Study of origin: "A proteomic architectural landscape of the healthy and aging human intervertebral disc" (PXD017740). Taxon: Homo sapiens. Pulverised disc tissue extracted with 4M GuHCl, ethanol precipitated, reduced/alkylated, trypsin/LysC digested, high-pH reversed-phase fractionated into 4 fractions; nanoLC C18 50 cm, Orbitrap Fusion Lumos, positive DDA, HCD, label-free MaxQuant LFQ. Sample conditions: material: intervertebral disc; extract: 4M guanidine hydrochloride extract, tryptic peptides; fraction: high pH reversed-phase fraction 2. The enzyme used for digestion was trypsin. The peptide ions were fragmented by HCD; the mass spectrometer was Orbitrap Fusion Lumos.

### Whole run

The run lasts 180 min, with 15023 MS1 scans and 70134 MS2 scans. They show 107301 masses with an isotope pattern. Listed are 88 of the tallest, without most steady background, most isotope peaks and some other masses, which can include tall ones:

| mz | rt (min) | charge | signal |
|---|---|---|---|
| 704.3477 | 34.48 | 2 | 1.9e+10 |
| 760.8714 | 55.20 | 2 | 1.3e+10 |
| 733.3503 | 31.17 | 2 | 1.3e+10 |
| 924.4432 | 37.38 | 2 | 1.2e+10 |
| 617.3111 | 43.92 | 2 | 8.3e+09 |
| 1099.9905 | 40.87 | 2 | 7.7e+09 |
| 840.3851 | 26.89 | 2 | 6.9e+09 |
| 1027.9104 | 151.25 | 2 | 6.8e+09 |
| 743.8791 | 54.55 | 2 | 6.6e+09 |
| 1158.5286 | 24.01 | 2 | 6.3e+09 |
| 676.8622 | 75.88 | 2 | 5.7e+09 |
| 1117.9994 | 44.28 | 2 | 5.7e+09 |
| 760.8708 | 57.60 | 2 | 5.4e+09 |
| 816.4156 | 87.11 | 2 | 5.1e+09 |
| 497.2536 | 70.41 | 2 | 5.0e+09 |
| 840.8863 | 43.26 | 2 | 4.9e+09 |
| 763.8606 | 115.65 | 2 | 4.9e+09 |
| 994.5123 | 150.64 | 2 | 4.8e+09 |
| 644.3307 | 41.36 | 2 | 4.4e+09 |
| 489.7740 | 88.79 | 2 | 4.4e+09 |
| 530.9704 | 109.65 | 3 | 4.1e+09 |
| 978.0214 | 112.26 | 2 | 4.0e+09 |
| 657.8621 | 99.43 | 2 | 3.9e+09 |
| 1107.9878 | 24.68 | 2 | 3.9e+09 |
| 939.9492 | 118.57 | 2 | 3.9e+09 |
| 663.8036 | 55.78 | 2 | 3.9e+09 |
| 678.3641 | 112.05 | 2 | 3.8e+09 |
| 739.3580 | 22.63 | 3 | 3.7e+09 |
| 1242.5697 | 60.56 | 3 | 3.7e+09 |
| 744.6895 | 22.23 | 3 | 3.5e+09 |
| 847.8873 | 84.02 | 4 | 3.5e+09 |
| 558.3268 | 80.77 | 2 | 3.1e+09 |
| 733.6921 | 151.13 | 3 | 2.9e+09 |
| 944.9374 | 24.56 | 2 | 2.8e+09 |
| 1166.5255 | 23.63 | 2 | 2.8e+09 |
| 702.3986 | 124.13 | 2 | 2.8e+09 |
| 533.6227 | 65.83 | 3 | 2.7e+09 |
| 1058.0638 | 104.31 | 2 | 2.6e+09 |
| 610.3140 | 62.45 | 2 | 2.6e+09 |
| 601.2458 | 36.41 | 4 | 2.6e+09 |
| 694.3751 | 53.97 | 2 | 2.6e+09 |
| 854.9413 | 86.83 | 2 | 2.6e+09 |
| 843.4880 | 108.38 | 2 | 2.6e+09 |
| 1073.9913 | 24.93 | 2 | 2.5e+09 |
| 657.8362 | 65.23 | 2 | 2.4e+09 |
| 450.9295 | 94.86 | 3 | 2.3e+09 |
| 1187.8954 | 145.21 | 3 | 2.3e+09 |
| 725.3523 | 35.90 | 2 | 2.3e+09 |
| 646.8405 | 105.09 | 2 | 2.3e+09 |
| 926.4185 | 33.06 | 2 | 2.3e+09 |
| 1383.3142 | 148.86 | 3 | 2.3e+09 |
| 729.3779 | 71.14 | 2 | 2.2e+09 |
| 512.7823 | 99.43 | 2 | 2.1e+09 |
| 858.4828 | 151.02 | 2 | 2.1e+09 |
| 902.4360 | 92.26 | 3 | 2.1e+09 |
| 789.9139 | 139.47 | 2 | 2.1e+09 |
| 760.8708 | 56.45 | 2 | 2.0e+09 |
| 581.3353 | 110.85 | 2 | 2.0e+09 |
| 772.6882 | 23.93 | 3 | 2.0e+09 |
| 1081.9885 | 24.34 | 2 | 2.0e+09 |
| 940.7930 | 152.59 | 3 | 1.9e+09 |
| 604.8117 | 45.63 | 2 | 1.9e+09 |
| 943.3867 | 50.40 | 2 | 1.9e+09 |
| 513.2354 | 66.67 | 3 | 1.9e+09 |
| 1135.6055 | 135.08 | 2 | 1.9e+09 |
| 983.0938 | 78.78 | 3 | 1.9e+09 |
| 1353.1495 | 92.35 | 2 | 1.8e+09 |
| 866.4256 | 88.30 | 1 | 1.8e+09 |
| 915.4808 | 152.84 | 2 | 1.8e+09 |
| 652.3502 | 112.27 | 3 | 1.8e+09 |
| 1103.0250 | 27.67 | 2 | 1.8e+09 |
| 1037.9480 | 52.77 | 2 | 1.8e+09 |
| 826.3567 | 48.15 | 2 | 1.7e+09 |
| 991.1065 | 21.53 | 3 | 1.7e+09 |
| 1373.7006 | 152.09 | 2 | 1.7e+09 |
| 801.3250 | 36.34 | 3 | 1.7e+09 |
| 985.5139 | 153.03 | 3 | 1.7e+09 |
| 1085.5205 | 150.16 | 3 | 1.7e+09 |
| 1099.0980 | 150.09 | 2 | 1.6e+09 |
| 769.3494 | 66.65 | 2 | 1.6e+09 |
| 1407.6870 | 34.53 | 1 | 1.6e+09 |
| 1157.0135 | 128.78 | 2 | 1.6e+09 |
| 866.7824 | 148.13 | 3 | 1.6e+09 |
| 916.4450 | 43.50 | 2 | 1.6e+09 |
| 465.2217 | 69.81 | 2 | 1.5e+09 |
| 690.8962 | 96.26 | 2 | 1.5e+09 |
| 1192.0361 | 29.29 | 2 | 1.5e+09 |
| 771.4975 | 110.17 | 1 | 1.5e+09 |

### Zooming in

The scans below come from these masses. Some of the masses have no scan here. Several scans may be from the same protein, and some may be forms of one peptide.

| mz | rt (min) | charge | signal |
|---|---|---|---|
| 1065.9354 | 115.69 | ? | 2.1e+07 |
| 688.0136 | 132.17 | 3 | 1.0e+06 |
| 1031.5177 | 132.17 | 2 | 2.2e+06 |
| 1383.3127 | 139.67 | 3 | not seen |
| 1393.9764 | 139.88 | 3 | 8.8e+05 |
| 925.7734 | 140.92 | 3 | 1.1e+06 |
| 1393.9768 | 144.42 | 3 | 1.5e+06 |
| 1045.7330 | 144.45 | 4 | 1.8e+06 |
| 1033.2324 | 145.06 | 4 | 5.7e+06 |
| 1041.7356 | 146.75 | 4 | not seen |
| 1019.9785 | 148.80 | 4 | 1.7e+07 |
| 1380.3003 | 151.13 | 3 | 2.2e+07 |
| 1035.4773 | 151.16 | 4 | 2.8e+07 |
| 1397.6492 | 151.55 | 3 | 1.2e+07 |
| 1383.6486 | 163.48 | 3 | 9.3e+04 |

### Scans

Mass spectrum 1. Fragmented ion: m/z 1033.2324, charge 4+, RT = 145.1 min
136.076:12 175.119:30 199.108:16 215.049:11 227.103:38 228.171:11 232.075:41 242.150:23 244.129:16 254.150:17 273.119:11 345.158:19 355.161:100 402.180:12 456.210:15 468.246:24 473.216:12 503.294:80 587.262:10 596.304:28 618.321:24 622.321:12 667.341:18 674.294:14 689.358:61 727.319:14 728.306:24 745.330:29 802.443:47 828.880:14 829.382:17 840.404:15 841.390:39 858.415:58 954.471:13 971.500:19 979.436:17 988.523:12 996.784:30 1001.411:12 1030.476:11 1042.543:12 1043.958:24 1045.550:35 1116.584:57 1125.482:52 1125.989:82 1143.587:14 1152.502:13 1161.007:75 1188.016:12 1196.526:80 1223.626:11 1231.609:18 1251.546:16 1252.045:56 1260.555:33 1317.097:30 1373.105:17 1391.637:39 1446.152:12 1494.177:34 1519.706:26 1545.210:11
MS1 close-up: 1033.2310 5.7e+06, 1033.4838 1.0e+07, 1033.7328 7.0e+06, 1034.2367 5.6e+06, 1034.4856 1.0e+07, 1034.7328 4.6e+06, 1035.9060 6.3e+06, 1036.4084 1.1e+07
Rank 1: AC(cam)LQNSAIIATPEQLQAAYED(-h2o)GFHQC(cam)DAGWLADQTVR
Assignment confidence: 85%
Protein: Aggrecan core protein (ACAN, P16112)
Labelled peaks:
ion	m/z
imm Y	136.076
y1	175.119
internal TP	199.108
internal PE	227.103
b2	232.075
internal LQ	242.150
internal NSA	273.119
b3	345.158
internal PEQ	355.161
internal C(cam)LQ	402.180
internal TPEQ	456.210
internal PEQL	468.246
b4	473.216
y4	503.294
b5	587.262
internal PEQLQ	596.304
y5	618.321
internal PEQLQA	667.341
b6	674.294
y6	689.358
b7-H2O	727.319
b7-NH3	728.306
b7	745.330
y7	802.443
y14++	828.880
y14++ M+1	829.382
b8-H2O	840.404
b8-NH3	841.390
b8	858.415
b9-NH3	954.471
b9	971.500
y17++	979.436
y8	988.523
b10	1042.543
y18++	1043.958
y9	1045.550
y10	1116.584
y19++	1125.482
y19++ M+1	1125.989
b11	1143.587
y20-NH3++	1152.502
y20++	1161.007
y21-NH3++	1188.016
y21++	1196.526
y11	1231.609
y22-H2O++	1251.546
y22-NH3++	1252.045
y22++	1260.555
y23++	1317.097
y12	1391.637
y26++	1494.177
y13	1519.706

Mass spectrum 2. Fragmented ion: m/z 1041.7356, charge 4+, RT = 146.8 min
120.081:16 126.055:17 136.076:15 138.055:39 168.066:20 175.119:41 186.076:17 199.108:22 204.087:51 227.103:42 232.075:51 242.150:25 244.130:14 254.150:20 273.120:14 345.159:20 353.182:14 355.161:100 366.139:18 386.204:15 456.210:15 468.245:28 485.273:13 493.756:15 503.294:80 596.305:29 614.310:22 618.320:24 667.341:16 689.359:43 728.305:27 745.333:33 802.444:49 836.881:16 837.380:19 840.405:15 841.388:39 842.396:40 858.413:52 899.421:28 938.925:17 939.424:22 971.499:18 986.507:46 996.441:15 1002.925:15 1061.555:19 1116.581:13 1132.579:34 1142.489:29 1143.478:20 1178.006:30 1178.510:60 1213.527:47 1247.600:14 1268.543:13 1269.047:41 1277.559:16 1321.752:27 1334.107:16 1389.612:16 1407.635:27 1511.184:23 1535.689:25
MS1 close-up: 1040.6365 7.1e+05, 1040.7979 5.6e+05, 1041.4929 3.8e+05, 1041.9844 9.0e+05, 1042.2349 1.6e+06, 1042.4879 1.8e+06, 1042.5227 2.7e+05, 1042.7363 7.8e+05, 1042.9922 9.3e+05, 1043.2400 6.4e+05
Relative to scan 1, the neutral mass is about 34.01 Da heavier. Shared peaks include scan 1's b7, b8, b9, y1, y4, y5, y6 and y7. Shifted by that mass, divided by the ion's charge: scan 1's y17++ to 996.441, y19++ to 1142.489, y20++ to 1178.006, y21++ to 1213.527, y22++ to 1277.559.
Rank 1: AC(cam)LQNSAIIATPEQLQAAYEDGFHQC(cam)DAGW(ox)LADQTVR
Assignment confidence: 70%
Protein: Aggrecan core protein (ACAN, P16112), if the peptide is right
Labelled peaks:
ion	m/z
imm F	120.081
imm Y	136.076
y1	175.119
internal TP	199.108
internal PE	227.103
b2	232.075
internal LQ	242.150
internal NSA	273.120
b3	345.159
internal PEQ	355.161
internal NSAI	386.204
internal TPEQ	456.210
internal PEQL	468.245
y8-H2O++	493.756
y4	503.294
internal PEQLQ	596.305
y5	618.320
internal PEQLQA	667.341
y6	689.359
b7-NH3	728.305
b7	745.333
y7	802.444
y14++	836.881
y14++ M+1	837.380
b8-H2O	840.405
b8-NH3	841.388
b8-NH3 M+1	842.396
b8	858.413
y16++	938.925
y16++ M+1	939.424
b9	971.499
y8-H2O	986.507
y17++	996.441
y10	1132.579
y19++	1142.489
y20++	1178.006
y20++ M+1	1178.510
y21++	1213.527
y11	1247.600
y22-H2O++	1268.543
y22-NH3++	1269.047
y22++	1277.559
y23++	1334.107
y12-H2O	1389.612
y12	1407.635
y26++	1511.184
y13	1535.689

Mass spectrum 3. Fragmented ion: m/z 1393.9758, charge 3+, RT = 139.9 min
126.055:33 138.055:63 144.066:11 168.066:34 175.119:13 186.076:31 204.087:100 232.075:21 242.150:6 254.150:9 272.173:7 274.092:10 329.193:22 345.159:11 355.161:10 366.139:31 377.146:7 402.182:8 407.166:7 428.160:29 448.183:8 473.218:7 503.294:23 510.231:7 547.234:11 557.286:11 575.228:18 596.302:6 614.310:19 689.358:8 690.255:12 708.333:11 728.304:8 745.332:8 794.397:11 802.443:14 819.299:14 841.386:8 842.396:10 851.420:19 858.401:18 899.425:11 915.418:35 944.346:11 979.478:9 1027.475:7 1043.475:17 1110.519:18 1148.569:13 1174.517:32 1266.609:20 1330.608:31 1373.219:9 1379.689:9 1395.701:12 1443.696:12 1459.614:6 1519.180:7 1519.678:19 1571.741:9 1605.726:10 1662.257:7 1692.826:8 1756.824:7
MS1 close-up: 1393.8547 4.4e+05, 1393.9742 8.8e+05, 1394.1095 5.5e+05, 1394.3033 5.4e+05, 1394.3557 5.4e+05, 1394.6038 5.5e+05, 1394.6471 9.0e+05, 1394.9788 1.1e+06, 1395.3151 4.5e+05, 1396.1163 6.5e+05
Rank 1: AC(cam)LQNSAIIATPEQLQAAYEDGFHQC(cam)DAGW(diox)LADQTVR
Assignment confidence: 35%
Protein: Aggrecan core protein (ACAN, P16112), if the peptide is right
Labelled peaks:
ion	m/z
y1	175.119
b2	232.075
b3	345.159
b4	473.218
y4	503.294
y6	689.358
b7-NH3	728.304
b7	745.332
y7	802.443
b8-NH3	841.386
y10	1148.569
y26++	1519.180
y26++ M+1	1519.678

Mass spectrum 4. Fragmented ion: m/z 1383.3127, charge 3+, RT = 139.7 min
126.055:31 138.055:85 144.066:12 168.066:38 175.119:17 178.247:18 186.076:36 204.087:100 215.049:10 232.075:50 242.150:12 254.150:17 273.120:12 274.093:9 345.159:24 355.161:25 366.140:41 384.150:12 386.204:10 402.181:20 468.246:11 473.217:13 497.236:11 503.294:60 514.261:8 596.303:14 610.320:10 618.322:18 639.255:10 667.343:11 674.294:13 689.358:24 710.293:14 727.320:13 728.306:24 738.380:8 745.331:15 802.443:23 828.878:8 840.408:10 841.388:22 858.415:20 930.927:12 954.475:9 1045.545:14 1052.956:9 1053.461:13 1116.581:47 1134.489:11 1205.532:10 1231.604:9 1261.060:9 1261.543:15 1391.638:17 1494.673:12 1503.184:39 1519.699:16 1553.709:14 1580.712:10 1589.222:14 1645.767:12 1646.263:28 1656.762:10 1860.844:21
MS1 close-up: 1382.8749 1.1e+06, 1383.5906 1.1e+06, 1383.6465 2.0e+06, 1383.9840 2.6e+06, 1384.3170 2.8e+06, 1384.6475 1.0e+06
Against scan 1, the neutral mass is about 18.02 Da heavier. Recurring here: that scan's y6, y7, y9, y10, y11, y12, y13 and y14++. Shifted by that mass, divided by the ion's charge: that scan's y18++ to 1052.956, y19++ to 1134.489, y21++ to 1205.532, y26++ to 1503.184.
Rank 1: AC(cam)LQNSAIIATPEQLQAAYEDGFHQC(cam)DAGWLADQTVR
Assignment confidence: 99%
Protein: Aggrecan core protein (ACAN, P16112)
Labelled peaks:
ion	m/z
y1	175.119
b2	232.075
internal LQ	242.150
internal NSA	273.120
b3	345.159
internal PEQ	355.161
internal NSAI	386.204
internal C(cam)LQ	402.181
internal PEQL	468.246
b4	473.217
y4	503.294
internal PEQLQ	596.303
y5	618.322
internal PEQLQA	667.343
b6	674.294
y6	689.358
b7-H2O	727.320
b7-NH3	728.306
b7	745.331
y7	802.443
y14++	828.878
b8-H2O	840.408
b8-NH3	841.388
b8	858.415
y16++	930.927
b9-NH3	954.475
y9	1045.545
y18++	1052.956
y18++ M+1	1053.461
y10	1116.581
y19++	1134.489
y21++	1205.532
y11	1231.604
y12	1391.638
y26-NH3++	1494.673
y26++	1503.184
y13	1519.699
y27++	1553.709
b29++	1580.712
y28++	1589.222
y29++	1645.767
y29++ M+1	1646.263
y14	1656.762
y16	1860.844

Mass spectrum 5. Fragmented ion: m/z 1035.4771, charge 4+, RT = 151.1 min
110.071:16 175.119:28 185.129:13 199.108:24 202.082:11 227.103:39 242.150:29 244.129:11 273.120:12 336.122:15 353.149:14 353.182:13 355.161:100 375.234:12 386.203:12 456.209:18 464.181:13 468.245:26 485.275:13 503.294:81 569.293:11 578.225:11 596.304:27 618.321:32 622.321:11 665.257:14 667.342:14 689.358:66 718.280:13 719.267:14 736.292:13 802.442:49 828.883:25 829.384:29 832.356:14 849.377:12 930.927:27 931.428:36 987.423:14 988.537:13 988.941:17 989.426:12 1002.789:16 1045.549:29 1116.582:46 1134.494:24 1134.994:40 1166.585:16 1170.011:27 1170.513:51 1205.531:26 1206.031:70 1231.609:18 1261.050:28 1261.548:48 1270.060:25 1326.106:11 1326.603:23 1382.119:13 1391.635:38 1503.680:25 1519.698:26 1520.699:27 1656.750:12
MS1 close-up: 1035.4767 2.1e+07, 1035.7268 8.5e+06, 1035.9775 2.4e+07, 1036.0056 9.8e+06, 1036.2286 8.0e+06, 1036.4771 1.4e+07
Compared with scan 4, this peptide measures about 9.04 Da lighter. Shared peaks include scan 4's y10, y12, y13, y14, y14++, y16++, y19++ and y21++. Shifted by that mass: scan 4's b3 to 336.122, b4 to 464.181, b6 to 665.257, b7 to 736.292, b8 to 849.377.
Rank 1: AC(triox)LQNSAIIATPEQLQAAYEDGFHQC(cam)DAGWLADQTVR
Assignment confidence: 85%
Protein: Aggrecan core protein (ACAN, P16112)
Labelled peaks:
ion	m/z
imm H	110.071
y1	175.119
internal AI	185.129
internal TP	199.108
internal NS	202.082
internal PE	227.103
internal LQ	242.150
internal NSA	273.120
b3	336.122
internal PEQ	355.161
y3	375.234
internal NSAI	386.203
internal TPEQ	456.209
b4	464.181
internal PEQL	468.245
y4	503.294
b5	578.225
internal PEQLQ	596.304
y5	618.321
b6	665.257
internal PEQLQA	667.342
y6	689.358
b7-H2O	718.280
b7-NH3	719.267
b7	736.292
y7	802.442
y14++	828.883
y14++ M+1	829.384
b8-NH3	832.356
b8	849.377
y16++	930.927
y16++ M+1	931.428
y9	1045.549
y10	1116.582
y19++	1134.494
y19++ M+1	1134.994
y20++	1170.011
y20++ M+1	1170.513
y21++	1205.531
y21++ M+1	1206.031
b12	1231.609
y22-NH3++	1261.050
y22-NH3++ M+1	1261.548
y23++	1326.106
y23++ M+1	1326.603
y12	1391.635
y13	1519.698
y13 M+1	1520.699
y14	1656.750

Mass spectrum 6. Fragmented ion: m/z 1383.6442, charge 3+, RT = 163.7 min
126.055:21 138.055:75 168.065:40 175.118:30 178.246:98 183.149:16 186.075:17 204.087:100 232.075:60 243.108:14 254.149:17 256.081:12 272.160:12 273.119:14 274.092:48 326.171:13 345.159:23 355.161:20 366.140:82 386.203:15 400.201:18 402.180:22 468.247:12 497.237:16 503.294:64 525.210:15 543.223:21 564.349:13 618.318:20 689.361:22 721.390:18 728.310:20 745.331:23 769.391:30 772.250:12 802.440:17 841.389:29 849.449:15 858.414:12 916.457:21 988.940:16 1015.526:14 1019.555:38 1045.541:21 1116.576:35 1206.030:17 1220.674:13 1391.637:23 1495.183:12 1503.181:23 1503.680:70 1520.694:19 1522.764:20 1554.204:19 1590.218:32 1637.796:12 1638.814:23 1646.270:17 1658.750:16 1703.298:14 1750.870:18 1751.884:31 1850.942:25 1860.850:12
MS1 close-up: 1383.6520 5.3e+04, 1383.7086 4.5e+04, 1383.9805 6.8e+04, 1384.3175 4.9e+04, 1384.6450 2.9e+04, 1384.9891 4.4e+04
Relative to scan 4, this peptide measures about 0.99 Da heavier. Shared peaks include scan 4's y1, y4, y5, y6, y7, y9, y10 and y12. Moved by the same mass, divided by the ion's charge: scan 4's y13 to 1520.694, y21++ to 1206.030, y26++ to 1503.680, y27++ to 1554.204, y29++ to 1646.270.
Rank 1: AC(cam)LQNSAIIATPEQLQAAYEDGFHQ(deam)C(cam)DAGWLADQTVR
Assignment confidence: 80%
Protein: Aggrecan core protein (ACAN, P16112), if the peptide is right
Labelled peaks:
ion	m/z
y1	175.118
b2	232.075
internal SAI-H2O	254.149
internal SAI	272.160
internal NSA	273.119
b3	345.159
internal PEQ	355.161
internal NSAI	386.203
internal C(cam)LQ	402.180
internal PEQL	468.247
y4	503.294
y5	618.318
y6	689.361
b7-NH3	728.310
b7	745.331
y7	802.440
b8-NH3	841.389
b8	858.414
y17++	988.940
y9	1045.541
y10	1116.576
y21++	1206.030
y12	1391.637
y26-NH3++	1495.183
y26++	1503.680
y13	1520.694
y27++	1554.204
y29++	1646.270

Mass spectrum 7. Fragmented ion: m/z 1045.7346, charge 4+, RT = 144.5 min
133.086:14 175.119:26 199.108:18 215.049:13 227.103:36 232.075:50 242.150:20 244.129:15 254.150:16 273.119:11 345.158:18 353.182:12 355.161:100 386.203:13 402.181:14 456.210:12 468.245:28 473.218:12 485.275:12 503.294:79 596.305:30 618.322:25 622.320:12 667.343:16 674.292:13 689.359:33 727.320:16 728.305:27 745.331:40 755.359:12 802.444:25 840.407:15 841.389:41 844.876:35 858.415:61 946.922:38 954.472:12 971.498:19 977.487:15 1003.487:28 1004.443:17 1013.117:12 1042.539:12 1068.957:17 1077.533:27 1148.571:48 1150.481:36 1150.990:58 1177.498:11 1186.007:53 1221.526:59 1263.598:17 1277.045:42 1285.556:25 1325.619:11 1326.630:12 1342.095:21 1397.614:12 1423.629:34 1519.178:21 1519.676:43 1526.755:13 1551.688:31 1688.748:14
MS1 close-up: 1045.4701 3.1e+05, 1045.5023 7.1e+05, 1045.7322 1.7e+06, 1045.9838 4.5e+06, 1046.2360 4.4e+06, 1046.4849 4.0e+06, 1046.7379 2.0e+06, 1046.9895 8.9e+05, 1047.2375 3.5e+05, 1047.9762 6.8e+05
Relative to scan 4, the neutral mass is about 31.99 Da heavier. Recurring here: scan 4's b6, b7, b8, y1, y4, y5, y6 and y7. Shifted by that mass: that scan's y9 to 1077.533, y10 to 1148.571, y11 to 1263.598, y12 to 1423.629, y13 to 1551.688.
Rank 1: AC(cam)LQNSAIIATPEQLQAAYEDGFHQC(cam)DAGW(diox)LADQTVR
Assignment confidence: 90%
Protein: Aggrecan core protein (ACAN, P16112)
Labelled peaks:
ion	m/z
y1	175.119
internal TP	199.108
internal PE	227.103
b2	232.075
internal LQ	242.150
internal NSA	273.119
b3	345.158
internal PEQ	355.161
internal NSAI	386.203
internal C(cam)LQ	402.181
internal TPEQ	456.210
internal PEQL	468.245
b4	473.218
y4	503.294
internal PEQLQ	596.305
y5	618.322
internal PEQLQA	667.343
b6	674.292
y6	689.359
b7-H2O	727.320
b7-NH3	728.305
b7	745.331
y7	802.444
b8-H2O	840.407
b8-NH3	841.389
y14++	844.876
b8	858.415
y16++	946.922
b9-NH3	954.472
b9	971.498
y8-NH3	1003.487
y17++	1004.443
y26+++	1013.117
b10	1042.539
y18++	1068.957
y9	1077.533
y10	1148.571
y19++	1150.481
y19++ M+1	1150.990
y20-NH3++	1177.498
y20++	1186.007
y21++	1221.526
y11	1263.598
y22-NH3++	1277.045
y22++	1285.556
y23++	1342.095
y24-NH3++	1397.614
y12	1423.629
y26++	1519.178
y26++ M+1	1519.676
y13	1551.688
y14	1688.748

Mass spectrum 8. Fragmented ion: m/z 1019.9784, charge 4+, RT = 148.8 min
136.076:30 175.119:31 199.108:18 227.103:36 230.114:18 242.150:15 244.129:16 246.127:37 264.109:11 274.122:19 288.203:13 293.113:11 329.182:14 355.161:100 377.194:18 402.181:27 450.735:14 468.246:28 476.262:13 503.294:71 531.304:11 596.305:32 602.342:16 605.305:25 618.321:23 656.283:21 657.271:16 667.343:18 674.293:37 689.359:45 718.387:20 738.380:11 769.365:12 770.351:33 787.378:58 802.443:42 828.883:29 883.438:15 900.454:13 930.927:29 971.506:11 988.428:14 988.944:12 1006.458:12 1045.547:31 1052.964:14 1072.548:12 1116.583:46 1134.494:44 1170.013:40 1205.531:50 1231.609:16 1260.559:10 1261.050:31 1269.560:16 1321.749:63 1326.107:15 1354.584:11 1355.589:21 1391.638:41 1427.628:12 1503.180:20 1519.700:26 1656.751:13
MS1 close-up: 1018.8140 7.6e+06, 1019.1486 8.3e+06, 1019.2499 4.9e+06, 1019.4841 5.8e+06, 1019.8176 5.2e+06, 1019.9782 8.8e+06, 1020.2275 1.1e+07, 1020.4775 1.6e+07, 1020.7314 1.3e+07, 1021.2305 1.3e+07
Relative to scan 4, this peptide measures about 71.03 Da lighter. Shared peaks include that scan's y13, y14, y14++, y16++, y18++, y19++, y21++ and y26++. Shifted by that mass: that scan's b3 to 274.122 (b2 here), b4 to 402.181 (b3 here), b7 to 674.293 (b6 here), b8 to 787.378 (b7 here).
Rank 1: C(cam)LQNSAIIATPEQLQAAYEDGFHQC(cam)DAGWLADQTVR
Assignment confidence: 99%
Protein: Aggrecan core protein (ACAN, P16112)
Labelled peaks:
ion	m/z
imm Y	136.076
y1	175.119
internal TP	199.108
internal PE	227.103
internal QT	230.114
internal LQ	242.150
a2	246.127
b2	274.122
internal YE	293.113
internal QTV	329.182
internal PEQ	355.161
b3	402.181
internal PEQL	468.246
y4	503.294
internal PEQLQ	596.305
y5	618.321
b6-H2O	656.283
b6-NH3	657.271
internal PEQLQA	667.343
b6	674.293
y6	689.359
b7-H2O	769.365
b7-NH3	770.351
b7	787.378
y7	802.443
y14++	828.883
b8-NH3	883.438
y16++	930.927
b9	971.506
y9	1045.547
y18++	1052.964
b10	1072.548
y10	1116.583
y19++	1134.494
y20++	1170.013
y21++	1205.531
y11	1231.609
y22-H2O++	1260.559
y22-NH3++	1261.050
y22++	1269.560
y23++	1326.107
y12	1391.638
y26++	1503.180
y13	1519.700
y14	1656.751

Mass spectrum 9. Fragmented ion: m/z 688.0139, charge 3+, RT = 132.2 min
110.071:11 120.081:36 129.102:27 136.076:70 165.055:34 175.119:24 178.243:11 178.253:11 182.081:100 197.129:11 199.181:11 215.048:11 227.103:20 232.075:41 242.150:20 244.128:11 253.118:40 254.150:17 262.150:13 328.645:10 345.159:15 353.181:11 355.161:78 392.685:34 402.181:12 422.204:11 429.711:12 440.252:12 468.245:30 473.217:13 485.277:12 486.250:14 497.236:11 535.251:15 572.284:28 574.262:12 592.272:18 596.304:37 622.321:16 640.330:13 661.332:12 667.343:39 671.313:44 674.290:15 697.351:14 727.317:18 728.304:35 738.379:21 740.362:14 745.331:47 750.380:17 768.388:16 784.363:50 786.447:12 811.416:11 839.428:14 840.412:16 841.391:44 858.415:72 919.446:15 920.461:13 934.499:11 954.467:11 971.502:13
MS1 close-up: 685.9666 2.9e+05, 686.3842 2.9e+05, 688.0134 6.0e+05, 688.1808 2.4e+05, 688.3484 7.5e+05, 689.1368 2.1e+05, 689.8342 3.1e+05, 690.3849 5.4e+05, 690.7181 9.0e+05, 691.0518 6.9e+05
Compared with scan 4, this peptide measures about 2085.90 Da lighter. Recurring here: scan 4's b2, b3, b4, b6, b7 and b8.
Rank 1: AC(cam)LQNSAIIATPEQLQAAY
Assignment confidence: 99%
Protein: Aggrecan core protein (ACAN, P16112)
Labelled peaks:
ion	m/z
imm Y	136.076
y1	182.081
b2	232.075
y2	253.118
b3	345.159
internal PEQ	355.161
internal C(cam)LQ	402.181
internal PEQL	468.245
b4	473.217
internal PEQLQ	596.304
internal PEQLQA	667.343
b6	674.290
b7-H2O	727.317
b7-NH3	728.304
b7	745.331
b8-NH3	841.391
b8	858.415
y8	919.446
b9-NH3	954.467
b9	971.502

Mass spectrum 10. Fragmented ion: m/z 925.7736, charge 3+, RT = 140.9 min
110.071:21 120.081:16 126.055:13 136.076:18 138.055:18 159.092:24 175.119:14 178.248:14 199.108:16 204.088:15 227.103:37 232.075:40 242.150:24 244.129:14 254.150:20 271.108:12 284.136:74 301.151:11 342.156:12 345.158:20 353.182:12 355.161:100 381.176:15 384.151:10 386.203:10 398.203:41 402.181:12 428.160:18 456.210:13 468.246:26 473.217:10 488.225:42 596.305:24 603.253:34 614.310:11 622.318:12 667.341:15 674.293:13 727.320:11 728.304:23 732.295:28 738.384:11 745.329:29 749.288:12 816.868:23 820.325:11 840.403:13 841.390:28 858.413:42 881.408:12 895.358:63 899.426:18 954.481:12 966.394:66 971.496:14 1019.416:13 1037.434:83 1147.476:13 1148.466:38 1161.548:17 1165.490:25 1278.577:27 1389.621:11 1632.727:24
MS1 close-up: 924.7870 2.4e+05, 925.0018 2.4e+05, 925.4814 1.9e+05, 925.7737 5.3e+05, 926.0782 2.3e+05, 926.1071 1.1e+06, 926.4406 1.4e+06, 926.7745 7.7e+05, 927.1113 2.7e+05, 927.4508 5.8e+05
Relative to scan 9, the neutral mass is about 713.28 Da heavier. The peaks in common include that scan's b2, b3, b4, b6, b7, b8 and b9. Moved by the same mass: that scan's y1 to 895.358 (y7 here), y2 to 966.394 (y8 here), y8 to 1632.727 (y14 here).
Rank 1: AC(cam)LQNSAIIATPEQLQAAYEDGFHQ
Assignment confidence: 99%
Protein: Aggrecan core protein (ACAN, P16112)
Labelled peaks:
ion	m/z
imm H	110.071
imm F	120.081
imm Y	136.076
internal TP	199.108
internal PE	227.103
b2	232.075
internal LQ	242.150
y2	284.136
internal GFH	342.156
b3	345.158
internal PEQ	355.161
internal NSAI	386.203
internal C(cam)LQ	402.181
internal TPEQ	456.210
internal PEQL	468.246
b4	473.217
y4	488.225
internal PEQLQ	596.305
y5	603.253
internal PEQLQA	667.341
b6	674.293
b7-H2O	727.320
b7-NH3	728.304
y6	732.295
b7	745.329
y14++	816.868
b8-H2O	840.403
b8-NH3	841.390
b8	858.413
y7	895.358
y8	966.394
b9	971.496
y9-H2O	1019.416
y9	1037.434
y10-H2O	1147.476
y10-NH3	1148.466
y10	1165.490
y11	1278.577
y14	1632.727

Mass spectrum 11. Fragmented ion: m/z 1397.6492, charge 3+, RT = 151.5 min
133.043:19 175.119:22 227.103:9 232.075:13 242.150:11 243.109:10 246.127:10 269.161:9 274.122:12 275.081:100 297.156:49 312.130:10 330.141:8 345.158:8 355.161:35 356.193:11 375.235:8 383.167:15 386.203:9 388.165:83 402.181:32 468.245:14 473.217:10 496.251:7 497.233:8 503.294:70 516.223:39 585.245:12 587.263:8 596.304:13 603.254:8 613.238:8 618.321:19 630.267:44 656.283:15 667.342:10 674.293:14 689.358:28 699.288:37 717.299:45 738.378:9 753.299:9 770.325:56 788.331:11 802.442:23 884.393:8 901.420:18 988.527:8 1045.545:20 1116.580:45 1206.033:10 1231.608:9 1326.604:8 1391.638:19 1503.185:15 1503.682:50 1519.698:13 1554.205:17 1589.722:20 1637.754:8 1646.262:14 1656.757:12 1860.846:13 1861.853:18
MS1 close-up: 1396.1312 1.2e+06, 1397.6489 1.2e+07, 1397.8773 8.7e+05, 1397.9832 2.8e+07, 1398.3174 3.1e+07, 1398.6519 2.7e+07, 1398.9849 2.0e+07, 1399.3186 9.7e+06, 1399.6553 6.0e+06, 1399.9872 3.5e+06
Against scan 4, this peptide measures about 43.01 Da heavier. Shared peaks include that scan's y9, y10, y11, y12, y13, y14, y16 and y26++. Moved by the same mass: that scan's b2 to 275.081, b3 to 388.165, b4 to 516.223, b6 to 717.299, b7 to 788.331.
Rank 1: (carb)-AC(cam)LQNSAIIATPEQLQAAYEDGFHQC(cam)DAGWLADQTVR
Assignment confidence: 90%
Protein: Aggrecan core protein (ACAN, P16112)
Labelled peaks:
ion	m/z
imm C(cam)	133.043
y1	175.119
internal PE	227.103
internal LQ	242.150
internal QN	243.109
internal C(cam)L-CO	246.127
internal C(cam)L	274.122
b2	275.081
internal QNS-H2O	312.130
internal QNS	330.141
internal PEQ	355.161
internal LQN	356.193
y3	375.235
internal NSAI	386.203
b3	388.165
internal C(cam)LQ	402.181
internal PEQL	468.245
y4	503.294
b4	516.223
internal PEQLQ	596.304
b5-NH3	613.238
y5	618.321
b5	630.267
internal PEQLQA	667.342
y6	689.358
b6-H2O	699.288
b6	717.299
b7-H2O	770.325
b7	788.331
y7	802.442
b8-NH3	884.393
b8	901.420
y8	988.527
y9	1045.545
y10	1116.580
y11	1231.608
y12	1391.638
y26++	1503.185
y26++ M+1	1503.682
y13	1519.698
y14	1656.757
y16	1860.846
y16 M+1	1861.853

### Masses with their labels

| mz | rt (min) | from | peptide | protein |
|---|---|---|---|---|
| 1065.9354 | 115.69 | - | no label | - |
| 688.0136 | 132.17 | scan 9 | AC(cam)LQNSAIIATPEQLQAAY | ACAN |
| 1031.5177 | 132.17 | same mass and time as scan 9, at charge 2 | AC(cam)LQNSAIIATPEQLQAAY | ACAN |
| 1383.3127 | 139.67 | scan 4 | AC(cam)LQNSAIIATPEQLQAAYEDGFHQC(cam)DAGWLADQTVR | ACAN |
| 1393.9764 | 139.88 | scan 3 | AC(cam)LQNSAIIATPEQLQAAYEDGFHQC(cam)DAGW(diox)LADQTVR (only a guess) | ACAN, if the peptide is right |
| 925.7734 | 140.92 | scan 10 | AC(cam)LQNSAIIATPEQLQAAYEDGFHQ | ACAN |
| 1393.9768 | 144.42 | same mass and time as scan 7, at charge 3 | AC(cam)LQNSAIIATPEQLQAAYEDGFHQC(cam)DAGW(diox)LADQTVR | ACAN |
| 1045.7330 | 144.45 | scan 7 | AC(cam)LQNSAIIATPEQLQAAYEDGFHQC(cam)DAGW(diox)LADQTVR | ACAN |
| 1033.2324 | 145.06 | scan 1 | AC(cam)LQNSAIIATPEQLQAAYED(-h2o)GFHQC(cam)DAGWLADQTVR | ACAN |
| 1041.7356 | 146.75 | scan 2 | AC(cam)LQNSAIIATPEQLQAAYEDGFHQC(cam)DAGW(ox)LADQTVR (uncertain) | ACAN, if the peptide is right |
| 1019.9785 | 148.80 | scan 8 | C(cam)LQNSAIIATPEQLQAAYEDGFHQC(cam)DAGWLADQTVR | ACAN |
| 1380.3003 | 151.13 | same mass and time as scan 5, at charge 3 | AC(triox)LQNSAIIATPEQLQAAYEDGFHQC(cam)DAGWLADQTVR | ACAN |
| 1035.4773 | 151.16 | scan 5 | AC(triox)LQNSAIIATPEQLQAAYEDGFHQC(cam)DAGWLADQTVR | ACAN |
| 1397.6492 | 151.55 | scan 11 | (carb)-AC(cam)LQNSAIIATPEQLQAAYEDGFHQC(cam)DAGWLADQTVR | ACAN |
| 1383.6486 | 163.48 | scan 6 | AC(cam)LQNSAIIATPEQLQAAYEDGFHQ(deam)C(cam)DAGWLADQTVR (uncertain) | ACAN, if the peptide is right |

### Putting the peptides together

- Scans 1, 4, 5, 7, 8, 9, 10 and 11: 4 peptides of Aggrecan core protein (ACAN, P16112). These scans cover residues 174-210 of its 2530 residues. Scans 2, 3 and 6 may belong here too.